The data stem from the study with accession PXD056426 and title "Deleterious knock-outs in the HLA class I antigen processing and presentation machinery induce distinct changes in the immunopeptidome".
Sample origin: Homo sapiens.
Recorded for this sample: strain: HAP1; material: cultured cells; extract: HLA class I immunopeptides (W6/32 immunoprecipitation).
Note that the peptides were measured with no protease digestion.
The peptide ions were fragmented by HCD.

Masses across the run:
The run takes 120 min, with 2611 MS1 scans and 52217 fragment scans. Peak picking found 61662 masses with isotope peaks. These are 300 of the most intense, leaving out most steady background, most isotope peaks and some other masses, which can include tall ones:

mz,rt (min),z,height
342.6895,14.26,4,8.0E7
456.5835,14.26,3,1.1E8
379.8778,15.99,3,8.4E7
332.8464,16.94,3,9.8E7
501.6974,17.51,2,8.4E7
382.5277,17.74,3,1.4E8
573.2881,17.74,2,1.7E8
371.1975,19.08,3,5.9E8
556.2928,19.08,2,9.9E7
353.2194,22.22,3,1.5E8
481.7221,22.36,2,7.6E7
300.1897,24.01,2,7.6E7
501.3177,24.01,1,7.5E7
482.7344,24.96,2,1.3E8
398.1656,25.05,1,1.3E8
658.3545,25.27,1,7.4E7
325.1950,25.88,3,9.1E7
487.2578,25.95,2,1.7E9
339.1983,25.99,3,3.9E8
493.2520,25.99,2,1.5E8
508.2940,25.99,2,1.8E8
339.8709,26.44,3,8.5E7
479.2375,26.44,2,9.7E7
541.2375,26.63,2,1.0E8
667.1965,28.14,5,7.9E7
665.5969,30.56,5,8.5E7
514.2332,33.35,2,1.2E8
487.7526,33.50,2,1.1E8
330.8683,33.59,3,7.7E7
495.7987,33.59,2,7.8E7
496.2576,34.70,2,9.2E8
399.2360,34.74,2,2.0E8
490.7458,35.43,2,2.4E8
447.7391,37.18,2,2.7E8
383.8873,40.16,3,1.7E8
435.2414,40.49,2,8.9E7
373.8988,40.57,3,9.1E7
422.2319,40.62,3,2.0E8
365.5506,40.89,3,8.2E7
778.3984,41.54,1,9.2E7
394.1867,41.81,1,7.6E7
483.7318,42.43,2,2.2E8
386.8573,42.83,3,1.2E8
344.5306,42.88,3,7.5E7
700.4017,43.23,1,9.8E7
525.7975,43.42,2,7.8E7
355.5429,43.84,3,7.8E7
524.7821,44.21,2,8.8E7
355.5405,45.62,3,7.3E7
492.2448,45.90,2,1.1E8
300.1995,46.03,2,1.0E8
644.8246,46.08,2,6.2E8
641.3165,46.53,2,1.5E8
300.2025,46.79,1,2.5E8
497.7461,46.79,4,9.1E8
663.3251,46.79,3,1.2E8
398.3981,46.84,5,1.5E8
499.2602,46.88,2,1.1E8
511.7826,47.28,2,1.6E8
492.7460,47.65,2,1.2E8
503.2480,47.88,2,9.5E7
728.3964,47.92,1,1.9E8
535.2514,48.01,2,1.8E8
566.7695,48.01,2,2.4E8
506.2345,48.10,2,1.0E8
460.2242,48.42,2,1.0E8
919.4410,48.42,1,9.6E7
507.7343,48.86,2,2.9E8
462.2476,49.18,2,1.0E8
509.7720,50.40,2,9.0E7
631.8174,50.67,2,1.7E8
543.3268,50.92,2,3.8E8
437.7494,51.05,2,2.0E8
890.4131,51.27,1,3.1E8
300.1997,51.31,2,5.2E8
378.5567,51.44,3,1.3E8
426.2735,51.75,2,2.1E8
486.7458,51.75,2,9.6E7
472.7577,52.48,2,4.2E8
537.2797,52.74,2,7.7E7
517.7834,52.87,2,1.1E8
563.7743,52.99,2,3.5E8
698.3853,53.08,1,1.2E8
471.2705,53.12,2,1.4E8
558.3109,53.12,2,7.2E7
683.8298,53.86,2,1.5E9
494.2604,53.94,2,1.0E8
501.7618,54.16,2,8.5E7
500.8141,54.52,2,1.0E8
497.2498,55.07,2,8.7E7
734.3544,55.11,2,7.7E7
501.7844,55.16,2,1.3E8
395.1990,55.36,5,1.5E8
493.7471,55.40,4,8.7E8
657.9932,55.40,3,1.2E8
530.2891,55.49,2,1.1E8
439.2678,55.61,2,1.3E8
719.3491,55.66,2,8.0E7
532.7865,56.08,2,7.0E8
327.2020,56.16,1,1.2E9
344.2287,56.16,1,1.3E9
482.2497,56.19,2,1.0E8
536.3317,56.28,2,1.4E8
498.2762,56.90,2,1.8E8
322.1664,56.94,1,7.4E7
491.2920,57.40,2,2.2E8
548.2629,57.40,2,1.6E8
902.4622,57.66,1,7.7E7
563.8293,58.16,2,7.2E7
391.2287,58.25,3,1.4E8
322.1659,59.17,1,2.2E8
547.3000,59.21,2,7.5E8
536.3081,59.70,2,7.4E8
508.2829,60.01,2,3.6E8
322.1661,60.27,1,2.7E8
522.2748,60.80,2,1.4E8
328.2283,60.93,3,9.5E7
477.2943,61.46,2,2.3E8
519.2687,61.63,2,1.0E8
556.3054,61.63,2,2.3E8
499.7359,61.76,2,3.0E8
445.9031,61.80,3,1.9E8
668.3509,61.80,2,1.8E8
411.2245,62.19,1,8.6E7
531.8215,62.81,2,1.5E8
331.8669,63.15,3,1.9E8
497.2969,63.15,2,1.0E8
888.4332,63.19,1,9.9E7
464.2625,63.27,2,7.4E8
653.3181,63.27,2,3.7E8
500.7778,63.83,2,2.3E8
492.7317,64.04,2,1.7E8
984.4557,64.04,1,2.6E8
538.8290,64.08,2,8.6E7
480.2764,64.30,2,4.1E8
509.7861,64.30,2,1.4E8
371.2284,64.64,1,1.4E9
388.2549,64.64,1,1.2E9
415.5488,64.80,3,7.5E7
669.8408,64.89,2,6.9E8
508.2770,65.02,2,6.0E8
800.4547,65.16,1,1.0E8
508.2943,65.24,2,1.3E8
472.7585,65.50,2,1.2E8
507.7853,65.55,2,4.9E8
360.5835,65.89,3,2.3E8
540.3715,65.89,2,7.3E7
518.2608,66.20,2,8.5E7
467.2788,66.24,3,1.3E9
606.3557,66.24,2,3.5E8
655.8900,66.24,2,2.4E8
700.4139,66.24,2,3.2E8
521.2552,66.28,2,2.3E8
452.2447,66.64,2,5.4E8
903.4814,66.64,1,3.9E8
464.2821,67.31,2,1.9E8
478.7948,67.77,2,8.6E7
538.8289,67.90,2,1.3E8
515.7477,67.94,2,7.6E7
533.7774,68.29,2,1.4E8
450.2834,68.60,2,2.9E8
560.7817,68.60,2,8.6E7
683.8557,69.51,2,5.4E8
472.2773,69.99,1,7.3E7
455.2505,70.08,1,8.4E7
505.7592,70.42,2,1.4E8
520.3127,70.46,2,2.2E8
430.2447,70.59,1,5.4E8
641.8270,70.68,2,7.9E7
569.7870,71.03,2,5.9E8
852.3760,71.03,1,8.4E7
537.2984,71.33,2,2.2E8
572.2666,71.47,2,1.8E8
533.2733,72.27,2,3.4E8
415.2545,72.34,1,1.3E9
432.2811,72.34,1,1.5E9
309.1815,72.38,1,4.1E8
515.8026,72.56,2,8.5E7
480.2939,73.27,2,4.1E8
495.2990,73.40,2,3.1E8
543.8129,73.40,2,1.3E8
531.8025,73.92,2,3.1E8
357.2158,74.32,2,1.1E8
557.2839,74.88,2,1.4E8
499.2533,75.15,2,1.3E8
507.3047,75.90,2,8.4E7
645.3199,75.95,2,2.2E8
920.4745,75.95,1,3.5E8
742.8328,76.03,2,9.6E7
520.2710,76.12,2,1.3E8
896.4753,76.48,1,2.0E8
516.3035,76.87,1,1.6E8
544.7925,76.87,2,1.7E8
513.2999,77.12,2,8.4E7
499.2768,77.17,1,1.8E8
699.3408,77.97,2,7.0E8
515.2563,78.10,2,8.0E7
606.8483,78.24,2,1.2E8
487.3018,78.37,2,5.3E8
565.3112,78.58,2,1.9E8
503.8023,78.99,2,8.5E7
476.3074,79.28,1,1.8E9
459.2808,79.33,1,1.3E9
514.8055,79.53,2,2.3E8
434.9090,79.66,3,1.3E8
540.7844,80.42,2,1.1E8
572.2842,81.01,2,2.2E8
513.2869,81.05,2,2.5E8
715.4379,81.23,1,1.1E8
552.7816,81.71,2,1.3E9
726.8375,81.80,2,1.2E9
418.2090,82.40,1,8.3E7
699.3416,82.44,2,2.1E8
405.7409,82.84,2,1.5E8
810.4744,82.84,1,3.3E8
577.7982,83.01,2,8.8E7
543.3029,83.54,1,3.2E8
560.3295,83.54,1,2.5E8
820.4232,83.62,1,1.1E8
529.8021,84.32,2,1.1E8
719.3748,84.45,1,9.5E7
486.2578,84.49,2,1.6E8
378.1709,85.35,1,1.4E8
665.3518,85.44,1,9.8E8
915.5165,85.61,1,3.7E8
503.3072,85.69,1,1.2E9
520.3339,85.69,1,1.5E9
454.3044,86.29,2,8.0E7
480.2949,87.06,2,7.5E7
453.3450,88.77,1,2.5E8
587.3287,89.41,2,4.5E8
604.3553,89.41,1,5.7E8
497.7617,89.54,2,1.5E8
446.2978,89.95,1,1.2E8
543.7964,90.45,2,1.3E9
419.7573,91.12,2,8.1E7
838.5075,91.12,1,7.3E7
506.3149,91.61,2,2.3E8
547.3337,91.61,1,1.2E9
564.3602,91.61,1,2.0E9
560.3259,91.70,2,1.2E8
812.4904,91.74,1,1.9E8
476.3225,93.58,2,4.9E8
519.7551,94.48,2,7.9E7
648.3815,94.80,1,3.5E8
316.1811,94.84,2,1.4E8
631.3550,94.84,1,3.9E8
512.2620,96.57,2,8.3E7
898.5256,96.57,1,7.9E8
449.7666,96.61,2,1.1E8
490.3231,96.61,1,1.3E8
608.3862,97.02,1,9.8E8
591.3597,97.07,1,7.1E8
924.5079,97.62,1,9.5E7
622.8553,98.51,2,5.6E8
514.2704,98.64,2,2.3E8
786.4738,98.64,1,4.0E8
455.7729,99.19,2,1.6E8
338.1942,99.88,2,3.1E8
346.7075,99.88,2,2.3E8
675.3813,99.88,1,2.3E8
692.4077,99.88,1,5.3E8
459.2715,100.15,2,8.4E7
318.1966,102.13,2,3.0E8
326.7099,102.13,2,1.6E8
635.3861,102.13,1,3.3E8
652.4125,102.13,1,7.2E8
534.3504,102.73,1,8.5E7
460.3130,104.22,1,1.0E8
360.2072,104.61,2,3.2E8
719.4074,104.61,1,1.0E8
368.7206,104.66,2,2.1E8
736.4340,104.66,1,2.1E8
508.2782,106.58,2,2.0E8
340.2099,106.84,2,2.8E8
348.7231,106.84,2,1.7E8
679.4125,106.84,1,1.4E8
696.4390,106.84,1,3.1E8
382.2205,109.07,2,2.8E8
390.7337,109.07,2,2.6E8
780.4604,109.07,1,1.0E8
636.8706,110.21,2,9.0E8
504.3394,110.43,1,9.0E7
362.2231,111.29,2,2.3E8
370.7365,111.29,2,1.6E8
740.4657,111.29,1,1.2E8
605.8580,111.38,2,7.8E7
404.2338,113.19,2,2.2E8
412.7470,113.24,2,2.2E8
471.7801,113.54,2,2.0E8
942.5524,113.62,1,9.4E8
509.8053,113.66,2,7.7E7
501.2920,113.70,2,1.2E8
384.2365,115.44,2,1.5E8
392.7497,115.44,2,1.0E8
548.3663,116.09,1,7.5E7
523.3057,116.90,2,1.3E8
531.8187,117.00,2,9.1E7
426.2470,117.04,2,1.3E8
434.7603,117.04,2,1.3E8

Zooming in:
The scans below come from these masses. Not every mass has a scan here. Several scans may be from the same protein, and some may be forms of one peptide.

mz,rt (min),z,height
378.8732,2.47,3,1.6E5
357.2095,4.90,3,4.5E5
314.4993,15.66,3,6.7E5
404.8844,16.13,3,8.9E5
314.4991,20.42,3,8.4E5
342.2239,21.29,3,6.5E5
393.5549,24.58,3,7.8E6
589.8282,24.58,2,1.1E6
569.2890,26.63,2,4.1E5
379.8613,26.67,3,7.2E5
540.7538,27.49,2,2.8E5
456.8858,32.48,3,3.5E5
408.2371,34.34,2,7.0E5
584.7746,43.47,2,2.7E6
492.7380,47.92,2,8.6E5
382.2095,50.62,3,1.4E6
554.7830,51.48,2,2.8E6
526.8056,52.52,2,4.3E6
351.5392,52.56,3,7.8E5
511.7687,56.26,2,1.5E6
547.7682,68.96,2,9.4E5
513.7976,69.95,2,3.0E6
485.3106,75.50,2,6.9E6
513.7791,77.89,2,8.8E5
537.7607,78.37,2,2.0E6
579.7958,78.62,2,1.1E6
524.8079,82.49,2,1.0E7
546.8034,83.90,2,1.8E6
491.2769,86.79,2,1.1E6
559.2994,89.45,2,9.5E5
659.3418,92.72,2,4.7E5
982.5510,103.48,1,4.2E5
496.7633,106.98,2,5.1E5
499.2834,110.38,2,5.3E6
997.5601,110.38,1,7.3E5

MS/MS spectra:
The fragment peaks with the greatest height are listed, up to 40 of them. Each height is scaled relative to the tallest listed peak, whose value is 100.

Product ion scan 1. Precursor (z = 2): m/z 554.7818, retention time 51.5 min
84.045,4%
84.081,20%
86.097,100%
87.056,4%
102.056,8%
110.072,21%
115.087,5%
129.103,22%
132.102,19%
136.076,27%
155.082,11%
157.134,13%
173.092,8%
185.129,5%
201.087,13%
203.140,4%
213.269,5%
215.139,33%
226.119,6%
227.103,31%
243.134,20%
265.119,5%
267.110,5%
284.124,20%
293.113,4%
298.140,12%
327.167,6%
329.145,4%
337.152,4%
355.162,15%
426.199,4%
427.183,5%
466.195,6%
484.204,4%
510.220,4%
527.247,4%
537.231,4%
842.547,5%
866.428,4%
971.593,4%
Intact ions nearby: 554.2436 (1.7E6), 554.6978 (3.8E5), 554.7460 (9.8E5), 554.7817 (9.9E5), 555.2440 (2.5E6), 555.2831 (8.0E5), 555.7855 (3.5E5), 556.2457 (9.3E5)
Identified fragments:
immonium L/I 86.097
a2 215.139
immonium Y 136.076
immonium K-NH3 84.081
b2 243.134
y1 132.102
immonium E 102.056
y2-H2O 185.129
y2 203.140
immonium N 87.056
y7 866.428
immonium E-H2O 84.045
Match: IEEEKNYAL, probability 75% / TAEAQLAYEL, probability 5%

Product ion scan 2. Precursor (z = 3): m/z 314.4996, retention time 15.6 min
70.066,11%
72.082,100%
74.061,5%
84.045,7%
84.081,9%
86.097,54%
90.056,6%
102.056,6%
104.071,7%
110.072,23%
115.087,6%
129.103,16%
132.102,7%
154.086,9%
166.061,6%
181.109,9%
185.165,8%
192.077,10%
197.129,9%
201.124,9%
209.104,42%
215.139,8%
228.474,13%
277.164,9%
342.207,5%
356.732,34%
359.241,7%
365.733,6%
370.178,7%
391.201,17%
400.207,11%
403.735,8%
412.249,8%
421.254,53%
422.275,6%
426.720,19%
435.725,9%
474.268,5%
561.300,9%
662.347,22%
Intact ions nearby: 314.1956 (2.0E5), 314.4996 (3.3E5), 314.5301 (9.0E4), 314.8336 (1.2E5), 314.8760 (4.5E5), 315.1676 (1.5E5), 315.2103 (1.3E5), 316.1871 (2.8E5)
Identified fragments:
immonium L/I 86.097
immonium H 110.072
y6 662.347
y8-H2O++ 426.720
y7-H2O++ 391.201
y7++ 400.207
y5 561.300
y8++ 435.725
b7++ 370.178
y1 132.102
y3 359.241
a2 115.087
immonium T 74.061
y4 474.268
Match: AAHTSDRAL, probability 99%

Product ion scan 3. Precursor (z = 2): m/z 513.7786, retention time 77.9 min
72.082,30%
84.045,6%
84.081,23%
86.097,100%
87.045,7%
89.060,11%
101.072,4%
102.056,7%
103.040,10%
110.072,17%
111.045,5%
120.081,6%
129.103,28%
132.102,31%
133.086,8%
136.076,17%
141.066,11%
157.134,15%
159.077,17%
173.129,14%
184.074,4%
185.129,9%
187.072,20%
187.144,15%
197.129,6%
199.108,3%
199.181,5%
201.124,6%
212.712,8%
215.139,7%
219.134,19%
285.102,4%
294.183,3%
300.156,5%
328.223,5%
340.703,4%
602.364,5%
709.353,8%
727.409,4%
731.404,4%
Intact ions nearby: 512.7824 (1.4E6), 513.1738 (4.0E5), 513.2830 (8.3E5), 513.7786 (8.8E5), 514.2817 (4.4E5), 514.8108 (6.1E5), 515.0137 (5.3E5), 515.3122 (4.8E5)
Identified fragments:
immonium L/I 86.097
y1 132.102
immonium V 72.082
y2 219.134
immonium H 110.072
a2 173.129
b6 709.353
immonium E 102.056
immonium E-H2O 84.045
b2 201.124
Match: SLLHEEVSL, probability 60%

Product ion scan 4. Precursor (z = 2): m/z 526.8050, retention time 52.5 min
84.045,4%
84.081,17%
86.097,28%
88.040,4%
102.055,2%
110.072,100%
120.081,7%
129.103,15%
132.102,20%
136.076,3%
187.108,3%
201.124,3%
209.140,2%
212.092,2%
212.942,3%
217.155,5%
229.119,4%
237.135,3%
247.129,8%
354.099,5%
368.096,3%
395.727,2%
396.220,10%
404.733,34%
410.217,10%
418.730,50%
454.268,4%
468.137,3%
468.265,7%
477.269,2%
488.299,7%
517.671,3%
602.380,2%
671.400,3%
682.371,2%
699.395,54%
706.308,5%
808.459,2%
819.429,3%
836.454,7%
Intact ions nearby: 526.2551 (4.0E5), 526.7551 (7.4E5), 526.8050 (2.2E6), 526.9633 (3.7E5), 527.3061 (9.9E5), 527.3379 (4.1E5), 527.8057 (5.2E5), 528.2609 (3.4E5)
Identified fragments:
immonium H 110.072
b6 699.395
b7++ 418.730
immonium L/I 86.097
b7-NH3++ 410.217
b7 836.454
b4 488.299
immonium F 120.081
y2 217.155
internal-HV 237.135
b7-NH3 819.429
a6 671.400
b6-NH3 682.371
a7 808.459
internal-HV-CO 209.140
Match: RIFAPNHVV, probability 99%

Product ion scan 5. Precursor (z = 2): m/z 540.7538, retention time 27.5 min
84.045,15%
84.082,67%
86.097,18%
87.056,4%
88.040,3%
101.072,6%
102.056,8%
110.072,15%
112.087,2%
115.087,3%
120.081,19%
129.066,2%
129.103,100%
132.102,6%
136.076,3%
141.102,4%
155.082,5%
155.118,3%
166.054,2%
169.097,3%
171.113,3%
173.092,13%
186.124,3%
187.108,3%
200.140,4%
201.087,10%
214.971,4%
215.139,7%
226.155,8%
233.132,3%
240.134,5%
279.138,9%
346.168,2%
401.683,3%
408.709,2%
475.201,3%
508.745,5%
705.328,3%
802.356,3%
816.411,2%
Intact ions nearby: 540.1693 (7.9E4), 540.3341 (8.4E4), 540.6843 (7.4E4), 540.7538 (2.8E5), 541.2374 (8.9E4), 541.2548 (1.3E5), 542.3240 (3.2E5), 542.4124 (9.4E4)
Identified fragments: no ion series assigned
Match: unassigned

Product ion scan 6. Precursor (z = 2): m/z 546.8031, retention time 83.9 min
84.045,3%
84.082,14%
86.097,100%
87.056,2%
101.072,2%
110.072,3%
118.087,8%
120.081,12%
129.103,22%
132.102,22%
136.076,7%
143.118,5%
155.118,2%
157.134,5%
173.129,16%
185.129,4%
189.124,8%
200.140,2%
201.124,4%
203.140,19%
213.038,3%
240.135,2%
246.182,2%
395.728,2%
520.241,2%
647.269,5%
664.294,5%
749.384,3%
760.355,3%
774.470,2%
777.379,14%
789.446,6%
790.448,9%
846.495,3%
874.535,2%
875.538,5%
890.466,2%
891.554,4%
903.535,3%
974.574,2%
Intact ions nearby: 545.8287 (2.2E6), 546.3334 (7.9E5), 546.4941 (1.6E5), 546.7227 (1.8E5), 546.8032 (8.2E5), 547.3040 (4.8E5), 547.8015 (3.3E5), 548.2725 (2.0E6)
Identified fragments:
immonium L/I 86.097
y1 132.102
y2 203.140
immonium K-NH3 84.082
b6 777.379
immonium Y 136.076
b5 664.294
b5-NH3 647.269
y2-H2O 185.129
immonium E-H2O 84.045
a6 749.384
b6-NH3 760.355
immonium N 87.056
b7 890.466
b2-H2O 240.135
internal-YENI 520.241
Match: KEYENIIAL, probability 99%

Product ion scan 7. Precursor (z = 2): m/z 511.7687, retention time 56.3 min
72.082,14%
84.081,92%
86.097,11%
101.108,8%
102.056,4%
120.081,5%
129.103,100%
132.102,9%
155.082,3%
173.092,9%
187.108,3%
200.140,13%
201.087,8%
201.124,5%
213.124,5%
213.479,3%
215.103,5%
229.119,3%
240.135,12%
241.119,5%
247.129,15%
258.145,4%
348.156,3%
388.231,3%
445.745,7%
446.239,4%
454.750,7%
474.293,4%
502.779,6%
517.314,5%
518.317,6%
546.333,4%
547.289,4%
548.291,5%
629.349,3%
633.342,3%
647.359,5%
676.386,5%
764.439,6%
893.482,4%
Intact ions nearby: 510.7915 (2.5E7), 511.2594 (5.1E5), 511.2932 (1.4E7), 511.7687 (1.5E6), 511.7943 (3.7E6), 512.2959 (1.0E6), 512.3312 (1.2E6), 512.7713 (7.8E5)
Identified fragments:
immonium K-NH3 84.081
y2 247.129
b2-H2O 240.135
immonium L/I 86.097
y1 132.102
a1 101.108
b2-NH3 241.119
immonium F 120.081
b2 258.145
y5 547.289
immonium E 102.056
y2-H2O 229.119
Match: KEFARGSDL, probability 98%

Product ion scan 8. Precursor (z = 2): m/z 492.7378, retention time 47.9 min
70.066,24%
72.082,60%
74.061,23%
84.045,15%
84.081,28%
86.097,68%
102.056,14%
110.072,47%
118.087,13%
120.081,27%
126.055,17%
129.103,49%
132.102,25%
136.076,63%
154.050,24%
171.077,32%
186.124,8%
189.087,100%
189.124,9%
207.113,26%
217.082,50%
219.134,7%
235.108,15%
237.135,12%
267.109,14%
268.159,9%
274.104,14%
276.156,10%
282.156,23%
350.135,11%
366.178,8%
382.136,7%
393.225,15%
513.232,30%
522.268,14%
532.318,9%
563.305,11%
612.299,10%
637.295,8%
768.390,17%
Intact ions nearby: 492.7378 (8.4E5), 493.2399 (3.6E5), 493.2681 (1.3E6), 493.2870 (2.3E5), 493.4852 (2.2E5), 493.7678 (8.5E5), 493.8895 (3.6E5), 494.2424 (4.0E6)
Identified fragments:
a2 189.087
immonium L/I 86.097
immonium V 72.082
b2 217.082
immonium H 110.072
y4 513.232
y1 132.102
y7 768.390
internal-GVVH 393.225
immonium E-H2O 84.045
immonium E 102.056
internal-HE 267.109
b3 274.104
internal-VH 237.135
y5 612.299
internal-VHE 366.178
internal-HED 382.136
Match: SEGVVHEDL, probability 99%

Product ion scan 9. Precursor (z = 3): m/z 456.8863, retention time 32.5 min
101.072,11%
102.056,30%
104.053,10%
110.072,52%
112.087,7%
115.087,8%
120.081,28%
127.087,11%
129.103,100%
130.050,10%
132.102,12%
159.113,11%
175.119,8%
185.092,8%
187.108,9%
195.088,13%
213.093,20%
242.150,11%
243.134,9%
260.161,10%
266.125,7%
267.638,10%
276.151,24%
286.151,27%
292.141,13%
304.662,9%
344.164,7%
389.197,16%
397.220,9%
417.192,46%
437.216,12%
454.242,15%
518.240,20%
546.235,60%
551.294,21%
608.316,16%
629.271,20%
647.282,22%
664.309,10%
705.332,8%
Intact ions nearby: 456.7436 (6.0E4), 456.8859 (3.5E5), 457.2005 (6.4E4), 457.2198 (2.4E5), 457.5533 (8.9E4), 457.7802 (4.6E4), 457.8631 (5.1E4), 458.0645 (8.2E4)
Identified fragments:
b4 546.235
immonium H 110.072
b3 417.192
immonium E 102.056
b2 286.151
y5++ 276.151
b5 647.282
y5 551.294
b5-H2O 629.271
a4 518.240
y6 608.316
a3 389.197
y4 454.242
internal-PGH 292.141
internal-GH 195.088
y1 132.102
y4-NH3 437.216
y2-H2O 242.150
immonium Q 101.072
immonium M 104.053
y2 260.161
y5-NH3++ 267.638
y3 397.220
y2-NH3 243.134
y6++ 304.662
y7-NH3 705.332
immonium R-NH3 112.087
internal-HQ 266.125
Match: REMETNGPGHQL, probability 99%

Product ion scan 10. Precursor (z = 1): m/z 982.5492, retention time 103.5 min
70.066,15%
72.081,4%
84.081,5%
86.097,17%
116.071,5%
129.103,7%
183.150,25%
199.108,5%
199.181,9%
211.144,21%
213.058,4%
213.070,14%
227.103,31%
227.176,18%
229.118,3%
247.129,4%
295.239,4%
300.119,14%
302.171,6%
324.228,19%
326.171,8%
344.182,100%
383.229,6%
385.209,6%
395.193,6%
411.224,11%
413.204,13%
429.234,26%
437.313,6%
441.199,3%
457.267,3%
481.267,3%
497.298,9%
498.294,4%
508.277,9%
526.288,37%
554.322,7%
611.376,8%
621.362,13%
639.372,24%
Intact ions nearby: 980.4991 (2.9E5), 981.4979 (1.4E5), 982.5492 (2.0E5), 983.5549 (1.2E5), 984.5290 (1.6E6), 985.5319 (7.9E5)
Identified fragments:
y3 344.182
b5 526.288
internal-PE 227.103
b4 429.234
internal-PI-CO 183.150
b6 639.372
internal-PI 211.144
b2 227.176
immonium L/I 86.097
immonium P 70.066
internal-SDP 300.119
internal-LSDP 413.204
b6-H2O 621.362
b4-H2O 411.224
a2 199.181
b5-H2O 508.277
a6 611.376
y3-H2O 326.171
y5 554.322
internal-PE-CO 199.108
immonium V 72.081
y2 247.129
a5 498.294
y2-H2O 229.118
y4 457.267
Match: LLSDPIPEV, probability 98%

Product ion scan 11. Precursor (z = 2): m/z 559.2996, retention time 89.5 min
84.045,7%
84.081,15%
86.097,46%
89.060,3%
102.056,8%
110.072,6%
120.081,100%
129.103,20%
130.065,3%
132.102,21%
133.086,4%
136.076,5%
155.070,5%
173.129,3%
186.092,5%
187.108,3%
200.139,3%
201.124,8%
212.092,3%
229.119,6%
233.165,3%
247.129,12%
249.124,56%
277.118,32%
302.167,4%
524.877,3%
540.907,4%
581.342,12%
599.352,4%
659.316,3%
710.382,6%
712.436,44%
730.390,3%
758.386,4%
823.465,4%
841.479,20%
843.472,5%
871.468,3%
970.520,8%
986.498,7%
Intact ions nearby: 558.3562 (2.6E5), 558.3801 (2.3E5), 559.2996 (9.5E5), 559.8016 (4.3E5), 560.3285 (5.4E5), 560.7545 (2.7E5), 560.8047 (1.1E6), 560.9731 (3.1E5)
Identified fragments:
immonium F 120.081
a2 249.124
immonium L/I 86.097
y6 712.436
b2 277.118
y1 132.102
y7 841.479
internal-PRVID 581.342
y2 247.129
immonium E 102.056
y8 970.520
b8 986.498
immonium E-H2O 84.045
y2-H2O 229.119
a7 843.472
b6 758.386
y7-H2O 823.465
b7 871.468
a6 730.390
b5 659.316
Match: FEEPRVIDL, probability 99%

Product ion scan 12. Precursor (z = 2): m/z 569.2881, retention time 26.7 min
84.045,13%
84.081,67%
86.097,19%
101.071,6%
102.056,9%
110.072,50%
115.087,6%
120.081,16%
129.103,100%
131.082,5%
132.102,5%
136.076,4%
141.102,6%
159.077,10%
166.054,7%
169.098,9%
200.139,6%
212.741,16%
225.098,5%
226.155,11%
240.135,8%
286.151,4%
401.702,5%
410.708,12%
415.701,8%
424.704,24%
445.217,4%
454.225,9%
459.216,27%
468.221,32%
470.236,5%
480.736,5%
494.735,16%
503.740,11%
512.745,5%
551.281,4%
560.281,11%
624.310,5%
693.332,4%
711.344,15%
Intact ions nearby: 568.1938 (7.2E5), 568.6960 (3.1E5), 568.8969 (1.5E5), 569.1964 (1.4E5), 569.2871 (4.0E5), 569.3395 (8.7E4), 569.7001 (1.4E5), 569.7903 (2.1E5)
Identified fragments:
immonium H 110.072
b9++ 468.221
b9-H2O++ 459.216
b8++ 424.704
immonium L/I 86.097
b10-H2O++ 494.735
b7 711.344
immonium E-H2O 84.045
b10++ 503.740
prec-H2O++ 560.281
internal-SA 159.077
immonium E 102.056
b8-H2O++ 415.701
b4 470.236
b6 624.310
internal-SA-CO 131.082
y1 132.102
internal-SH 225.098
b7-H2O 693.332
b2 286.151
Match: REPSPGSHSAL, probability 99%

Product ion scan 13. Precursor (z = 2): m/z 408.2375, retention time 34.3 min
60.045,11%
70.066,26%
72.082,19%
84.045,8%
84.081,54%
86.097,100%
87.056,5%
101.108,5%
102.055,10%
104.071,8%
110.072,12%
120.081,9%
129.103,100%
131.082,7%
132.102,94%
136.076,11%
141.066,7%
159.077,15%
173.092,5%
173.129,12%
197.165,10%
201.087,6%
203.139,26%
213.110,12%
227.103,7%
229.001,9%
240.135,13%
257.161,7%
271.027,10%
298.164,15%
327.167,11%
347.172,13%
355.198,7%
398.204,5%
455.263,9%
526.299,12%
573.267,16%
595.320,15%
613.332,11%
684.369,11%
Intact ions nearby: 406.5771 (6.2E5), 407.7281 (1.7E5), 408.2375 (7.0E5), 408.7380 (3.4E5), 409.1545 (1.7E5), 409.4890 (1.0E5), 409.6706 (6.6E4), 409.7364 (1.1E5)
Identified fragments:
immonium L/I 86.097
y1 132.102
immonium K-NH3 84.081
immonium P 70.066
y2 203.139
b7-H2O++ 298.164
internal-AS 159.077
b7-H2O 595.320
internal-PAA 240.135
b6 526.299
internal-ASPA 327.167
b8 684.369
immonium S 60.045
b7 613.332
b5 455.263
internal-AS-H2O 141.066
internal-AS-CO 131.082
internal-PAASA 398.204
a1 101.108
Match: KASPAASAL, probability 98%

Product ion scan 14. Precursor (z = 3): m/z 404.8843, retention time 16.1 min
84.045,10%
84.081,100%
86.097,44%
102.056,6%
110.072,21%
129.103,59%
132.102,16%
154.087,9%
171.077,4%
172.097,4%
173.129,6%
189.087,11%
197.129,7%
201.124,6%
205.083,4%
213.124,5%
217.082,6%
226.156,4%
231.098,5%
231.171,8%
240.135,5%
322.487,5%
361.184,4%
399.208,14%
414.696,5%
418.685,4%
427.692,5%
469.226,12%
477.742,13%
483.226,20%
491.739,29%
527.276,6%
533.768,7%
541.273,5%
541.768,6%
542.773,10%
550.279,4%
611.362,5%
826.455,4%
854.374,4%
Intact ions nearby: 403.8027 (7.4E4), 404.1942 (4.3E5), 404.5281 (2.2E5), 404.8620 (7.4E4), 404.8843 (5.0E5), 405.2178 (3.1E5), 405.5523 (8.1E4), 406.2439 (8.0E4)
Identified fragments:
immonium K-NH3 84.081
immonium L/I 86.097
b8++ 491.739
immonium H 110.072
b8-NH3++ 483.226
y1 132.102
prec-NH3+++ 399.208
y9++ 542.773
immonium E-H2O 84.045
y2 231.171
y9-H2O++ 533.768
immonium E 102.056
b2-H2O 240.135
b7-NH3++ 414.696
b9++ 541.273
y5 611.362
y7 826.455
Match: KEESQSRHVL, probability 99%

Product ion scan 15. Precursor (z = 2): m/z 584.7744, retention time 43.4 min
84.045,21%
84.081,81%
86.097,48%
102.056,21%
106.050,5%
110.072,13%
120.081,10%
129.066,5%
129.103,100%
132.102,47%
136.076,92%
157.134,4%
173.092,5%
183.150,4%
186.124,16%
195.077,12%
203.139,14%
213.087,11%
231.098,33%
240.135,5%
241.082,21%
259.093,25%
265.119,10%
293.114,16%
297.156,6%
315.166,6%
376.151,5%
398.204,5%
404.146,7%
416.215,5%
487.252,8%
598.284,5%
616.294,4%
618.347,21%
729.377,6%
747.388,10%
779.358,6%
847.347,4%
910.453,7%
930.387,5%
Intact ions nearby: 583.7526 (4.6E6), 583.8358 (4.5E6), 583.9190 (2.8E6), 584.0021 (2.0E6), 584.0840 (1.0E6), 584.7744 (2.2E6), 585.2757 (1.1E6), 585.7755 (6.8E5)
Identified fragments:
immonium Y 136.076
immonium K-NH3 84.081
immonium L/I 86.097
y1 132.102
a2 231.098
b2 259.093
immonium E-H2O 84.045
y6 618.347
b2-H2O 241.082
a1 102.056
internal-GK 186.124
internal-EY 293.114
y2 203.139
internal-EY-CO 265.119
y7 747.388
b3-H2O 404.146
y8 910.453
internal-EGK-H2O 297.156
y7-H2O 729.377
internal-EGK 315.166
internal-TA 173.092
internal-GKET 416.215
b7-H2O 847.347
Match: EEYEGKETAL, probability 99%

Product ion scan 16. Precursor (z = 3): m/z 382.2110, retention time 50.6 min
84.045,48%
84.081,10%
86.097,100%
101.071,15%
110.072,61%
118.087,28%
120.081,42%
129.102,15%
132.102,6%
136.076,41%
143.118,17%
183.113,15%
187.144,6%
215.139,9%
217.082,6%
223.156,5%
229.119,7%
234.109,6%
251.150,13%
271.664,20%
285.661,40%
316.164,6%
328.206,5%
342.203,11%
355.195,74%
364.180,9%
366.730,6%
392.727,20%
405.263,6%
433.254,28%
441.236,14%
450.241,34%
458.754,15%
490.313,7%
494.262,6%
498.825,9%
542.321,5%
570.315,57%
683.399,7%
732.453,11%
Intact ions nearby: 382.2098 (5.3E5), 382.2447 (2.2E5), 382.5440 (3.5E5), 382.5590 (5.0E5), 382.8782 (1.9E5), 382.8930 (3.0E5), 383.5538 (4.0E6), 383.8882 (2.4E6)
Identified fragments:
immonium L/I 86.097
immonium H 110.072
b4 570.315
immonium Q-NH3 84.045
immonium Y 136.076
b4++ 285.661
b7++ 450.241
y1 118.087
b3 433.254
b6++ 392.727
immonium Q 101.071
b7-H2O++ 441.236
internal-HI 251.150
b5++ 342.203
internal-IT 215.139
b5 683.399
y2-NH3 229.119
a3 405.263
internal-TD 217.082
internal-IT-CO 187.144
a4 542.321
internal-HI-CO 223.156
Match: RLYHITDQV, probability 99%

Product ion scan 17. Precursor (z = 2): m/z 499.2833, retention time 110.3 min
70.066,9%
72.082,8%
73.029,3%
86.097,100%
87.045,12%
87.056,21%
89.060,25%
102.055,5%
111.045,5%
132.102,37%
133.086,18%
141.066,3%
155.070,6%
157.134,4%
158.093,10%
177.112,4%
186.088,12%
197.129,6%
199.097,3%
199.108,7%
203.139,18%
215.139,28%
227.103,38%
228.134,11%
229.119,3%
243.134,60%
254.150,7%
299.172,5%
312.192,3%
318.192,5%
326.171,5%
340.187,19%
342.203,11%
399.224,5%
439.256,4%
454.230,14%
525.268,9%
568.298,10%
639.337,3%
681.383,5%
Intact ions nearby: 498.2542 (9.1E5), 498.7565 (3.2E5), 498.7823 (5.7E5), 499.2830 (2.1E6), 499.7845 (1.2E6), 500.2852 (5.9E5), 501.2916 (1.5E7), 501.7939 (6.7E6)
Identified fragments:
immonium L/I 86.097
b2 243.134
internal-PE 227.103
y1 132.102
a2 215.139
immonium N 87.056
internal-PEI 340.187
y2 203.139
internal-PEIN 454.230
internal-NA 186.088
internal-IN 228.134
b3 342.203
b5 568.298
internal-NA-CO 158.093
internal-PEINA 525.268
immonium P 70.066
immonium V 72.082
internal-PE-CO 199.108
internal-VP 197.129
internal-EVP 326.171
immonium E 102.055
y3-H2O 299.172
b6 681.383
b4 439.256
y6-NH3 639.337
internal-EV 229.119
Match: LEVPEINAL, probability 98%

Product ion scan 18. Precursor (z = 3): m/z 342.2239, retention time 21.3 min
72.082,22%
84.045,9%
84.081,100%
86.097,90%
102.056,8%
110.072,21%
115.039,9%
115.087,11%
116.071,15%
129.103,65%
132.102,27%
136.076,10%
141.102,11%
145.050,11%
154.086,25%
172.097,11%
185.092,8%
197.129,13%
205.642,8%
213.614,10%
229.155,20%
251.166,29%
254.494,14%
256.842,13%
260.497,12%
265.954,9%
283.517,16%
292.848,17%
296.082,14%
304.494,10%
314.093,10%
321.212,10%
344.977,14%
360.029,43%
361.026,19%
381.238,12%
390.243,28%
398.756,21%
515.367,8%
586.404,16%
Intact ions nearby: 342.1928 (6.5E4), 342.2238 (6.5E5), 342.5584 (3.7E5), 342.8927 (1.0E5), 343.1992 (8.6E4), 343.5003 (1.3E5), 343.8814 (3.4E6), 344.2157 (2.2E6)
Identified fragments:
immonium K-NH3 84.081
immonium L/I 86.097
b7-NH3++ 390.243
y1 132.102
b7++ 398.756
y2 229.155
Match: KLNKKSPPL, probability 90%

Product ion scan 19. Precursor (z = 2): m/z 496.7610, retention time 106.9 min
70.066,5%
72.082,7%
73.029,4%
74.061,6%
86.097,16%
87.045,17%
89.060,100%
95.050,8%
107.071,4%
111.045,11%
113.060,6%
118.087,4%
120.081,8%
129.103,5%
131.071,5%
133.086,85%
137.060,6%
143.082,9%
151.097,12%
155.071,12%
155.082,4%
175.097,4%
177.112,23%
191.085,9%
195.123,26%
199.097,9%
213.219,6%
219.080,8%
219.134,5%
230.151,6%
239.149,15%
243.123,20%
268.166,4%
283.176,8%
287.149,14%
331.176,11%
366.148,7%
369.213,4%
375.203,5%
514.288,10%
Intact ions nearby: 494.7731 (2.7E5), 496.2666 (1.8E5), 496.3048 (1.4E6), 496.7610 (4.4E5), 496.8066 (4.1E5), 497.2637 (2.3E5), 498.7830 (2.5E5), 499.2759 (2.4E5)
Identified fragments:
immonium L/I 86.097
y5 514.288
a2 191.085
immonium F 120.081
b2 219.080
immonium V 72.082
b3 366.148
immonium T 74.061
immonium P 70.066
y2 219.134
y1 118.087
Match: SMFLPPTTV, probability 90%

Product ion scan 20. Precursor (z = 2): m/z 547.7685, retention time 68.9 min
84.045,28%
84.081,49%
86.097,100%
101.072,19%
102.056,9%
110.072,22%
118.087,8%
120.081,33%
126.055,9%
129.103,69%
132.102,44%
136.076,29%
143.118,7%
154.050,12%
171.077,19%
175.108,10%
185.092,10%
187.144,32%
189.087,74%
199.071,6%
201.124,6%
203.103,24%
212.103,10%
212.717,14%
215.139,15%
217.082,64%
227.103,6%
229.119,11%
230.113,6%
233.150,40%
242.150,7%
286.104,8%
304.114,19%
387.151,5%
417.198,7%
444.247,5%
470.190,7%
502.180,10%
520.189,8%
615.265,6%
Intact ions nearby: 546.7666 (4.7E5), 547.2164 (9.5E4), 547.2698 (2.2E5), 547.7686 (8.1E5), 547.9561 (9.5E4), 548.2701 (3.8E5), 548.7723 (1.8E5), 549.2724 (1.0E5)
Identified fragments:
immonium L/I 86.097
a2 189.087
b2 217.082
y1 132.102
y2 233.150
immonium E-H2O 84.045
internal-TT 203.103
b3 304.114
immonium Q 101.072
y2-H2O 215.139
internal-DL 229.119
b5-H2O 502.180
internal-TT-CO 175.108
internal-QT-H2O 212.103
internal-TT-H2O 185.092
immonium E 102.056
b5 520.189
b3-H2O 286.104
internal-STDL 417.198
internal-LQ 242.150
internal-DL-CO 201.124
b2-H2O 199.071
b6-H2O 615.265
internal-QT 230.113
b4-H2O 387.151
y4-H2O 444.247
Match: SESTDLQTTL, probability 99%

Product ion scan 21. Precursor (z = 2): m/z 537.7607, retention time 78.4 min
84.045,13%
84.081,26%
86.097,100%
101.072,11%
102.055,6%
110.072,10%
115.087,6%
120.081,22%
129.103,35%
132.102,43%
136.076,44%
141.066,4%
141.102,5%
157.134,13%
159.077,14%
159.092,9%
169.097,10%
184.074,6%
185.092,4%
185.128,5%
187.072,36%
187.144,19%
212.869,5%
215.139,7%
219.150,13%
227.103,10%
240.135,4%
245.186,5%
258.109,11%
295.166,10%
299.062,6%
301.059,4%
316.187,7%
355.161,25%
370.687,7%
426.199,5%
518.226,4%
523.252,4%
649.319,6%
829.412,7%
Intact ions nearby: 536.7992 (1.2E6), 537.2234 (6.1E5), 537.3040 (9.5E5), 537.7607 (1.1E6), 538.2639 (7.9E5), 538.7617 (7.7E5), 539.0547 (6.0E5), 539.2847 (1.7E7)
Identified fragments:
immonium L/I 86.097
immonium Y 136.076
y1 132.102
b2 187.072
b4 355.161
a2 159.077
immonium E-H2O 84.045
b3 258.109
immonium Q 101.072
y2 295.166
internal-PE 227.103
internal-AP 169.097
y5 649.319
immonium E 102.055
b5 426.199
internal-AP-CO 141.102
internal-APA 240.135
internal-PEQY 518.226
b6 523.252
Match: GEAPAPEQYL, probability 98%

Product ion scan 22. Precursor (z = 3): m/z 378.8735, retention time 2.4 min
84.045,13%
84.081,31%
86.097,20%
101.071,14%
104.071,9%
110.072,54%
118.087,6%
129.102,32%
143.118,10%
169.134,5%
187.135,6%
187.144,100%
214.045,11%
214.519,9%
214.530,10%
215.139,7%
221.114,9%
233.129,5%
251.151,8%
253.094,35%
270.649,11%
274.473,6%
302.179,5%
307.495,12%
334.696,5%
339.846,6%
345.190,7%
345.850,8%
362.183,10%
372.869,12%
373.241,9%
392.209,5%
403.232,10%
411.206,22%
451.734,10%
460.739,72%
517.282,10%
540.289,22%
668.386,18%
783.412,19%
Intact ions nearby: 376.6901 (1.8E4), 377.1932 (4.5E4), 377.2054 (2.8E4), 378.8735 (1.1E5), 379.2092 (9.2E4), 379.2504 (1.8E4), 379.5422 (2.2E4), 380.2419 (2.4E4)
Identified fragments:
a2 187.144
y7++ 460.739
immonium H 110.072
internal-HD 253.094
immonium K-NH3 84.081
y4 540.289
immonium L/I 86.097
y6 783.412
y5 668.386
immonium E-H2O 84.045
y7+++ 307.495
prec-H2O+++ 372.869
y4++ 270.649
y7-H2O++ 451.734
y8++ 517.282
y3 403.232
internal-LH 251.151
b2 215.139
y8+++ 345.190
y1 118.087
y6++ 392.209
y5++ 334.696
Match: TLHDKHREV, probability 99%

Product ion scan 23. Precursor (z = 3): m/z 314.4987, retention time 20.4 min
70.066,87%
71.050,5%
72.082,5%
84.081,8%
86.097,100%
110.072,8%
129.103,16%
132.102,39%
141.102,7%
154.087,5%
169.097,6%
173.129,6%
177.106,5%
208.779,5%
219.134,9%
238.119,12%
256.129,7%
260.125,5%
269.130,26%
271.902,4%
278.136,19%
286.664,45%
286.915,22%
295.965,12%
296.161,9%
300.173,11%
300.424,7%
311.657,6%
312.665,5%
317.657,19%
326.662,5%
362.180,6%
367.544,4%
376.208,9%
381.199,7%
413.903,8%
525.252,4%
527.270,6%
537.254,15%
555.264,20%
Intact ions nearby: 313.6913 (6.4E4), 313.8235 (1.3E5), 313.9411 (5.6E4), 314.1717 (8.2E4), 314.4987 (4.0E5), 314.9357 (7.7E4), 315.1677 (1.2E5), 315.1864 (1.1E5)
Identified fragments:
immonium L/I 86.097
immonium P 70.066
y1 132.102
b5-H2O++ 269.130
b5 555.264
b6-H2O++ 317.657
b5++ 278.136
b5-H2O 537.254
internal-SPA-H2O 238.119
y2 219.134
immonium H 110.072
b3 381.199
internal-SPA 256.129
internal-PA-CO 141.102
internal-PA 169.097
b7++ 362.180
a5 527.270
b6++ 326.662
Match: RSHSSPASL, probability 99%

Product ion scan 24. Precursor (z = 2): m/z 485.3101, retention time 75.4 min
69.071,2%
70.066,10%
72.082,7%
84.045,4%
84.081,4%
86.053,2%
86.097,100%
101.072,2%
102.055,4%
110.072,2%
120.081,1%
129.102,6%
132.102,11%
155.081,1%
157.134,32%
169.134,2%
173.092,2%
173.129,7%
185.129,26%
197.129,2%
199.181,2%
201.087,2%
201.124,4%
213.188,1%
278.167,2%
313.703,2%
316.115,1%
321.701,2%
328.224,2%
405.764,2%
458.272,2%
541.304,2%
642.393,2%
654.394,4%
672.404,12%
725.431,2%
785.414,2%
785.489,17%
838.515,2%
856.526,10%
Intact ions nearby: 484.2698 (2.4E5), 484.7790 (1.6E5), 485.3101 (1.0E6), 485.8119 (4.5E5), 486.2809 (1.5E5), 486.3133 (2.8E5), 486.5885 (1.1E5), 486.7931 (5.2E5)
Identified fragments:
immonium L/I 86.097
a2 157.134
b2 185.129
y7 785.489
y6 672.404
y1 132.102
y8 856.526
immonium P 70.066
immonium V 72.082
internal-IS-CO 173.129
internal-IS 201.124
y6-H2O 654.394
internal-PV 197.129
b8 838.515
internal-ISRT 458.272
b6 642.393
b6++ 321.701
internal-PV-CO 169.134
y3 328.224
Match: IAISRTPVL, probability 99%

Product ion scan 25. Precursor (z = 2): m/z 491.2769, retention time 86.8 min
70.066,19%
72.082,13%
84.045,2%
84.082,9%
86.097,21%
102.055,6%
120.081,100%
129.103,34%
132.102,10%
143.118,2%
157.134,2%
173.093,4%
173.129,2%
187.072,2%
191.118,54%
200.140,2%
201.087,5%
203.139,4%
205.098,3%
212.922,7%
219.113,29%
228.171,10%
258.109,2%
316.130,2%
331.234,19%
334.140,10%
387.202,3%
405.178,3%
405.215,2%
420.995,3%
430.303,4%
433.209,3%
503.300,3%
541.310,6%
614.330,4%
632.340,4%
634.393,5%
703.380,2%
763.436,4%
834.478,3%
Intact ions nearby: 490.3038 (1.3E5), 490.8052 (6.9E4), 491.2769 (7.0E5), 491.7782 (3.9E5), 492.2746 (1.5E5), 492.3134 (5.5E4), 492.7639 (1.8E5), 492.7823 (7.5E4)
Identified fragments:
immonium F 120.081
a2 191.118
b2 219.113
immonium L/I 86.097
y3 331.234
immonium V 72.082
y1 132.102
internal-VK 228.171
internal-EGF 334.140
immonium K-NH3 84.082
immonium E 102.055
y6 634.393
internal-AE 201.087
y4 430.303
y7 763.436
y2 203.139
internal-AE-CO 173.093
internal-GF 205.098
b4 405.178
internal-EGFV 433.209
y8 834.478
internal-KA 200.140
internal-EG 187.072
internal-AEG 258.109
internal-EGF-H2O 316.130
immonium E-H2O 84.045
Match: FAEGFVKAL, probability 99%

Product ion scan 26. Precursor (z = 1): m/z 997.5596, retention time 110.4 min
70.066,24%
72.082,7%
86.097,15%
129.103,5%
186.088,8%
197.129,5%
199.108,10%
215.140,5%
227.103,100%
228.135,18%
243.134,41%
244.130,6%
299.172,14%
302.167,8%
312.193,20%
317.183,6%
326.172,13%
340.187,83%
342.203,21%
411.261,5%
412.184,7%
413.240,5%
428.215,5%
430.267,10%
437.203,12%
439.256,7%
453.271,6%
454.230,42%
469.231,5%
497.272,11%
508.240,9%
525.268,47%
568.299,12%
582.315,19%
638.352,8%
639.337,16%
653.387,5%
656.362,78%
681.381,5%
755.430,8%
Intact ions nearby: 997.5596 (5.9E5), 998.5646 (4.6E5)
Same neutral mass as scan 17, in a different charge state and at about the same time. Recurring here: scan 17's b2, b3, b4, b5 and b6.
Identified fragments:
internal-PEI 340.187
y6 656.362
internal-PEINA 525.268
internal-PEIN 454.230
b2 243.134
immonium P 70.066
b3 342.203
y6-NH3 639.337
immonium L/I 86.097
y3-H2O 299.172
internal-EVP 326.172
b5 568.299
y4 430.267
y7 755.430
y6-H2O 638.352
b4 439.256
immonium V 72.082
y3 317.183
b6 681.381
internal-EINA 428.215
a4 411.261
y4-NH3 413.240
a2 215.140
a6 653.387
Match: LEVPEINAL, probability 98%

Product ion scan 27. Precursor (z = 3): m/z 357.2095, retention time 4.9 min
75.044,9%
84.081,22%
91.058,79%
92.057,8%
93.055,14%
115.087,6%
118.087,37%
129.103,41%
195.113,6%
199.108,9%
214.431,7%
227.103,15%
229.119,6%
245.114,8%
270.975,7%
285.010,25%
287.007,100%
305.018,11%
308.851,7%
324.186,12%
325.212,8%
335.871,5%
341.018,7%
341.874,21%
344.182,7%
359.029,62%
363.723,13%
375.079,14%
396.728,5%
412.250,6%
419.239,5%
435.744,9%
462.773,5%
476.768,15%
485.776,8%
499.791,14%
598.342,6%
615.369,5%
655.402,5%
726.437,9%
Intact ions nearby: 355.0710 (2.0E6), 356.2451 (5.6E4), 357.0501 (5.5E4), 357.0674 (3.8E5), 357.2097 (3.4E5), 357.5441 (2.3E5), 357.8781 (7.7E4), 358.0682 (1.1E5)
Identified fragments:
y1 118.087
immonium K-NH3 84.081
b8++ 476.768
y8++ 499.791
b6++ 363.723
b6 726.437
y7++ 435.744
y3 344.182
y2-H2O 229.119
b7++ 412.250
b5 598.342
Match: AKRNQKPEV, probability 99%

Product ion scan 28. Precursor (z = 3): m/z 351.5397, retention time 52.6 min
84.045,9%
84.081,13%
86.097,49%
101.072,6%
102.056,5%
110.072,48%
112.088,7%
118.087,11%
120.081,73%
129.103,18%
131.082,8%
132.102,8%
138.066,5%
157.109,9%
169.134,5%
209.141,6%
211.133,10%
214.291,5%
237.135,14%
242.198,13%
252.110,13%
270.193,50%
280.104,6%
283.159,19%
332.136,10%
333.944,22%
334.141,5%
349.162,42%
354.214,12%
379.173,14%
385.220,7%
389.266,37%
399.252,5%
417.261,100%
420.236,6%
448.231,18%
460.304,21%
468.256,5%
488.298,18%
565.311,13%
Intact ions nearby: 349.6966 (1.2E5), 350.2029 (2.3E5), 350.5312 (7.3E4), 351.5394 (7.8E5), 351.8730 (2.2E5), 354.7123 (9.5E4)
Identified fragments:
b3 417.261
immonium F 120.081
b2 270.193
immonium L/I 86.097
immonium H 110.072
internal-PNH 349.162
a3 389.266
a4 460.304
y5++ 283.159
internal-PNHV 448.231
b4 488.298
internal-HV 237.135
internal-NH 252.110
a2 242.198
y5 565.311
y3 354.214
y1 118.087
immonium R-NH3 112.088
internal-HV-CO 209.141
y4 468.256
b3-H2O 399.252
Match: RIFAPNHVV, probability 99%

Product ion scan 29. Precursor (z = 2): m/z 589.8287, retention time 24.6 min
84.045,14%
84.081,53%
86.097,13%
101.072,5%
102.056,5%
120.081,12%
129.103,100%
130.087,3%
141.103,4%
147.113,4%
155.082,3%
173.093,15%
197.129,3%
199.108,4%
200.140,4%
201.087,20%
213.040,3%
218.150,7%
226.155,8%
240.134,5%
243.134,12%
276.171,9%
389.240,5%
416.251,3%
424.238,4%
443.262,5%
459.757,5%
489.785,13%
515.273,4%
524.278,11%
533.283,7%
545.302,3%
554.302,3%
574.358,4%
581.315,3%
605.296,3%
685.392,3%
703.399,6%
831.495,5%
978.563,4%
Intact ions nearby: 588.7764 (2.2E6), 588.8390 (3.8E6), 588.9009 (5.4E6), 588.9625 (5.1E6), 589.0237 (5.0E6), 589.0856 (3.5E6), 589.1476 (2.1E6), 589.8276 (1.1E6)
Identified fragments:
immonium K-NH3 84.081
b2 201.087
a2 173.093
immonium E-H2O 84.045
immonium L/I 86.097
y8++ 489.785
y2-H2O 243.134
immonium F 120.081
b9++ 524.278
y6 703.399
y3 389.240
immonium E 102.056
y7 831.495
b8++ 459.757
internal-KEGK 443.262
y8 978.563
b9-H2O++ 515.273
y5 574.358
b5 605.296
y7++ 416.251
y6-H2O 685.392
y9-H2O++ 545.302
y9++ 554.302
prec-NH3++ 581.315
Match: AEFKEGKKEL, probability 99%

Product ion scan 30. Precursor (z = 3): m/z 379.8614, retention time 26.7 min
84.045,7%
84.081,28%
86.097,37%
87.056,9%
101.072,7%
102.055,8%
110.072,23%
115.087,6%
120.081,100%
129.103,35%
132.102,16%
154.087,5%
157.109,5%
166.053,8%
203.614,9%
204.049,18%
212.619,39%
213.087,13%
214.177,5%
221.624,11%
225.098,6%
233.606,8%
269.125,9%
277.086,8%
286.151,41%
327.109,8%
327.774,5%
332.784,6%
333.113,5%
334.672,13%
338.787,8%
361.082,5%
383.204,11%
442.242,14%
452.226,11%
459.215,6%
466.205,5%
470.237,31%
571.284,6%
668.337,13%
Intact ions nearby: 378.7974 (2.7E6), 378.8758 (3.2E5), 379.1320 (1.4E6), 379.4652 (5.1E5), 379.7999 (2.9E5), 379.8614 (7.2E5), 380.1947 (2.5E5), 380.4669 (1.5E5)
The same neutral mass as scan 12, in a different charge state and at about the same time. Shared peaks include scan 12's b2, b4 and y1.
Identified fragments:
b2 286.151
immonium L/I 86.097
b4 470.237
immonium H 110.072
y1 132.102
a4 442.242
y7++ 334.672
y7 668.337
b4-H2O 452.226
b3 383.204
b2-NH3 269.125
immonium E 102.055
immonium E-H2O 84.045
y6 571.284
b9-H2O++ 459.215
internal-PGSHS 466.205
Match: REPSPGSHSAL, probability 99%

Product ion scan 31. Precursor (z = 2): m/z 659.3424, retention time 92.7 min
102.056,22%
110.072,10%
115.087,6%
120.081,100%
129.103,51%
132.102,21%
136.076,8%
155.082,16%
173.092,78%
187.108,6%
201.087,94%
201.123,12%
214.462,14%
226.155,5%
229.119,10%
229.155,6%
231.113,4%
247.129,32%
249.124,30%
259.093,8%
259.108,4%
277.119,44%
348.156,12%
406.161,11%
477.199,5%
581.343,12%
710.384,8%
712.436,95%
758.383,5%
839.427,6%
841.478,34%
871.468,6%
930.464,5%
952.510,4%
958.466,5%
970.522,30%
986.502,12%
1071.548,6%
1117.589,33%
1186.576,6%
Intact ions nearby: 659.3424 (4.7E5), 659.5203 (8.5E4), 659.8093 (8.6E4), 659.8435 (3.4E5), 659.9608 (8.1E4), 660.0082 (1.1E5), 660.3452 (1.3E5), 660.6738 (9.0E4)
Compared with scan 11, this peptide measures about 200.09 Da heavier. Shared peaks include scan 11's y1, y2, y6, y7 and y8. Moved by the same mass: scan 11's b2 to 477.199 (b4 here), b6 to 958.466 (b8 here), b7 to 1071.548 (b9 here), b8 to 1186.576 (b10 here).
Identified fragments:
immonium F 120.081
y6 712.436
b2 201.087
a2 173.092
internal-EF 277.119
y7 841.478
y9 1117.589
y2 247.129
internal-EF-CO 249.124
y8 970.522
immonium E 102.056
y1 132.102
internal-PRVID 581.343
b3 348.156
internal-EFE 406.161
y2-H2O 229.119
internal-EE 259.093
b9 1071.548
b10 1186.576
b4 477.199
a8 930.464
b8 958.466
internal-EF-H2O 259.108
y8-H2O 952.510
Match: AEFEEPRVIDL, probability 99%

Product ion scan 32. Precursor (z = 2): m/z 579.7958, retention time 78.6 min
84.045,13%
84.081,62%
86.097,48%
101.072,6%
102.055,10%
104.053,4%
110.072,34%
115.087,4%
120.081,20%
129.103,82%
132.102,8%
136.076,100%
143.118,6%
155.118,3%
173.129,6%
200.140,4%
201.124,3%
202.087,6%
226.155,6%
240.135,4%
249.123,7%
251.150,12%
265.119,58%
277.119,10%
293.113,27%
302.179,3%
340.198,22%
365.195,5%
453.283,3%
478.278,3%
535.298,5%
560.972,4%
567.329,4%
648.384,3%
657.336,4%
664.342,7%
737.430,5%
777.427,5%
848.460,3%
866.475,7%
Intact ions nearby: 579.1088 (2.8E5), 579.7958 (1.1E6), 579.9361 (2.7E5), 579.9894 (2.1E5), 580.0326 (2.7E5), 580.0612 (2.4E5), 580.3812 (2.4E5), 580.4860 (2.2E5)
Identified fragments:
immonium Y 136.076
a2 265.119
immonium L/I 86.097
immonium H 110.072
b2 293.113
y3 340.198
immonium E-H2O 84.045
internal-IH 251.150
immonium E 102.055
y8 866.475
internal-NIH 365.195
y7 737.430
y5 567.329
internal-INIH 478.278
y4 453.283
y8-H2O 848.460
Match: YEEGINIHLA, probability 99%

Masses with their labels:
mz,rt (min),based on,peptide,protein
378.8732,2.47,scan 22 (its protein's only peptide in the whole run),TLHDKHREV,STAG3L1 (or a close relative) (rests on one peptide)
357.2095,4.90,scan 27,AKRNQKPEV,RPL24
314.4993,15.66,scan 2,AAHTSDRAL,BCAR1
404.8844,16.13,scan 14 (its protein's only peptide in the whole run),KEESQSRHVL,ATPSCKMT (rests on one peptide)
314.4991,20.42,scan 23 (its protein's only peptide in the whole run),RSHSSPASL,WWTR1 (rests on one peptide)
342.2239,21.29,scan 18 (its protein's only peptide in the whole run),KLNKKSPPL,DENND4A (rests on one peptide)
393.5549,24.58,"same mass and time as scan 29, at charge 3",AEFKEGKKEL,CUL4B
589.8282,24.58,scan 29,AEFKEGKKEL,CUL4B
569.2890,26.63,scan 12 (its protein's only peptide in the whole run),REPSPGSHSAL,CEP72 (rests on one peptide)
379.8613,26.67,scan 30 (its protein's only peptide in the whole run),REPSPGSHSAL,CEP72 (rests on one peptide)
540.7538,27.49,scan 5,unlabelled,-
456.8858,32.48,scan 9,REMETNGPGHQL,ATR
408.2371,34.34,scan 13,KASPAASAL,ATR
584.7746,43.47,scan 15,EEYEGKETAL,CSTF3
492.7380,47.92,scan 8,SEGVVHEDL,NOP56
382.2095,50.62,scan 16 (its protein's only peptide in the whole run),RLYHITDQV,B3GNT2 (rests on one peptide)
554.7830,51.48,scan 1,IEEEKNYAL (uncertain),"RPTOR, if the peptide is right"
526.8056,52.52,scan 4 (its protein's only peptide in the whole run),RIFAPNHVV,RPL18A (rests on one peptide)
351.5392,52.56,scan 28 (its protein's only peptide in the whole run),RIFAPNHVV,RPL18A (rests on one peptide)
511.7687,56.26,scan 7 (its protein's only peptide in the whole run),KEFARGSDL,ZNF48 (rests on one peptide)
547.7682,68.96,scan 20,SESTDLQTTL,ATR
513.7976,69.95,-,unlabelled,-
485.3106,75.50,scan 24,IAISRTPVL,GHITM
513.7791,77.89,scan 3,SLLHEEVSL (uncertain),"TAF1B, if the peptide is right"
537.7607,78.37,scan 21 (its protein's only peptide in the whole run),GEAPAPEQYL,MVK (rests on one peptide)
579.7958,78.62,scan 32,YEEGINIHLA,CSTF3
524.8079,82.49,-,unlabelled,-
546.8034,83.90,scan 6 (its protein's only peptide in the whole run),KEYENIIAL,NUCB2 (rests on one peptide)
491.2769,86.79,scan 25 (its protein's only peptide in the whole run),FAEGFVKAL,JUND (rests on one peptide)
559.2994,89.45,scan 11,FEEPRVIDL,LRPAP1
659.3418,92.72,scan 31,AEFEEPRVIDL,LRPAP1
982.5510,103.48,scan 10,LLSDPIPEV,RPTOR
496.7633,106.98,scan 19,SMFLPPTTV,GHITM
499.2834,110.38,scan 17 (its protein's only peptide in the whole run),LEVPEINAL,THOC6 (rests on one peptide)
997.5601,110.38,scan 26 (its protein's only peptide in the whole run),LEVPEINAL,THOC6 (rests on one peptide)

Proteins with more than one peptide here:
- Scans 9, 13 and 20: 3 peptides of Serine/threonine-protein kinase ATR (ATR, Q13535). These scans cover residues 1005-1013, 1276-1285 and 1431-1442 of its 2644 residues.
- Scans 11 and 31: 2 peptides of Alpha-2-macroglobulin receptor-associated protein (LRPAP1, P30533). These scans cover residues 250-260 of its 357 residues.
- Scans 15 and 32: 2 peptides of Cleavage stimulation factor subunit 3 (CSTF3, Q12996). These scans cover residues 193-202 and 514-523 of its 717 residues.
- Scans 19 and 24: 2 peptides of Growth hormone-inducible transmembrane protein (GHITM, Q9H3K2). These scans cover residues 143-151 and 262-270 of its 345 residues.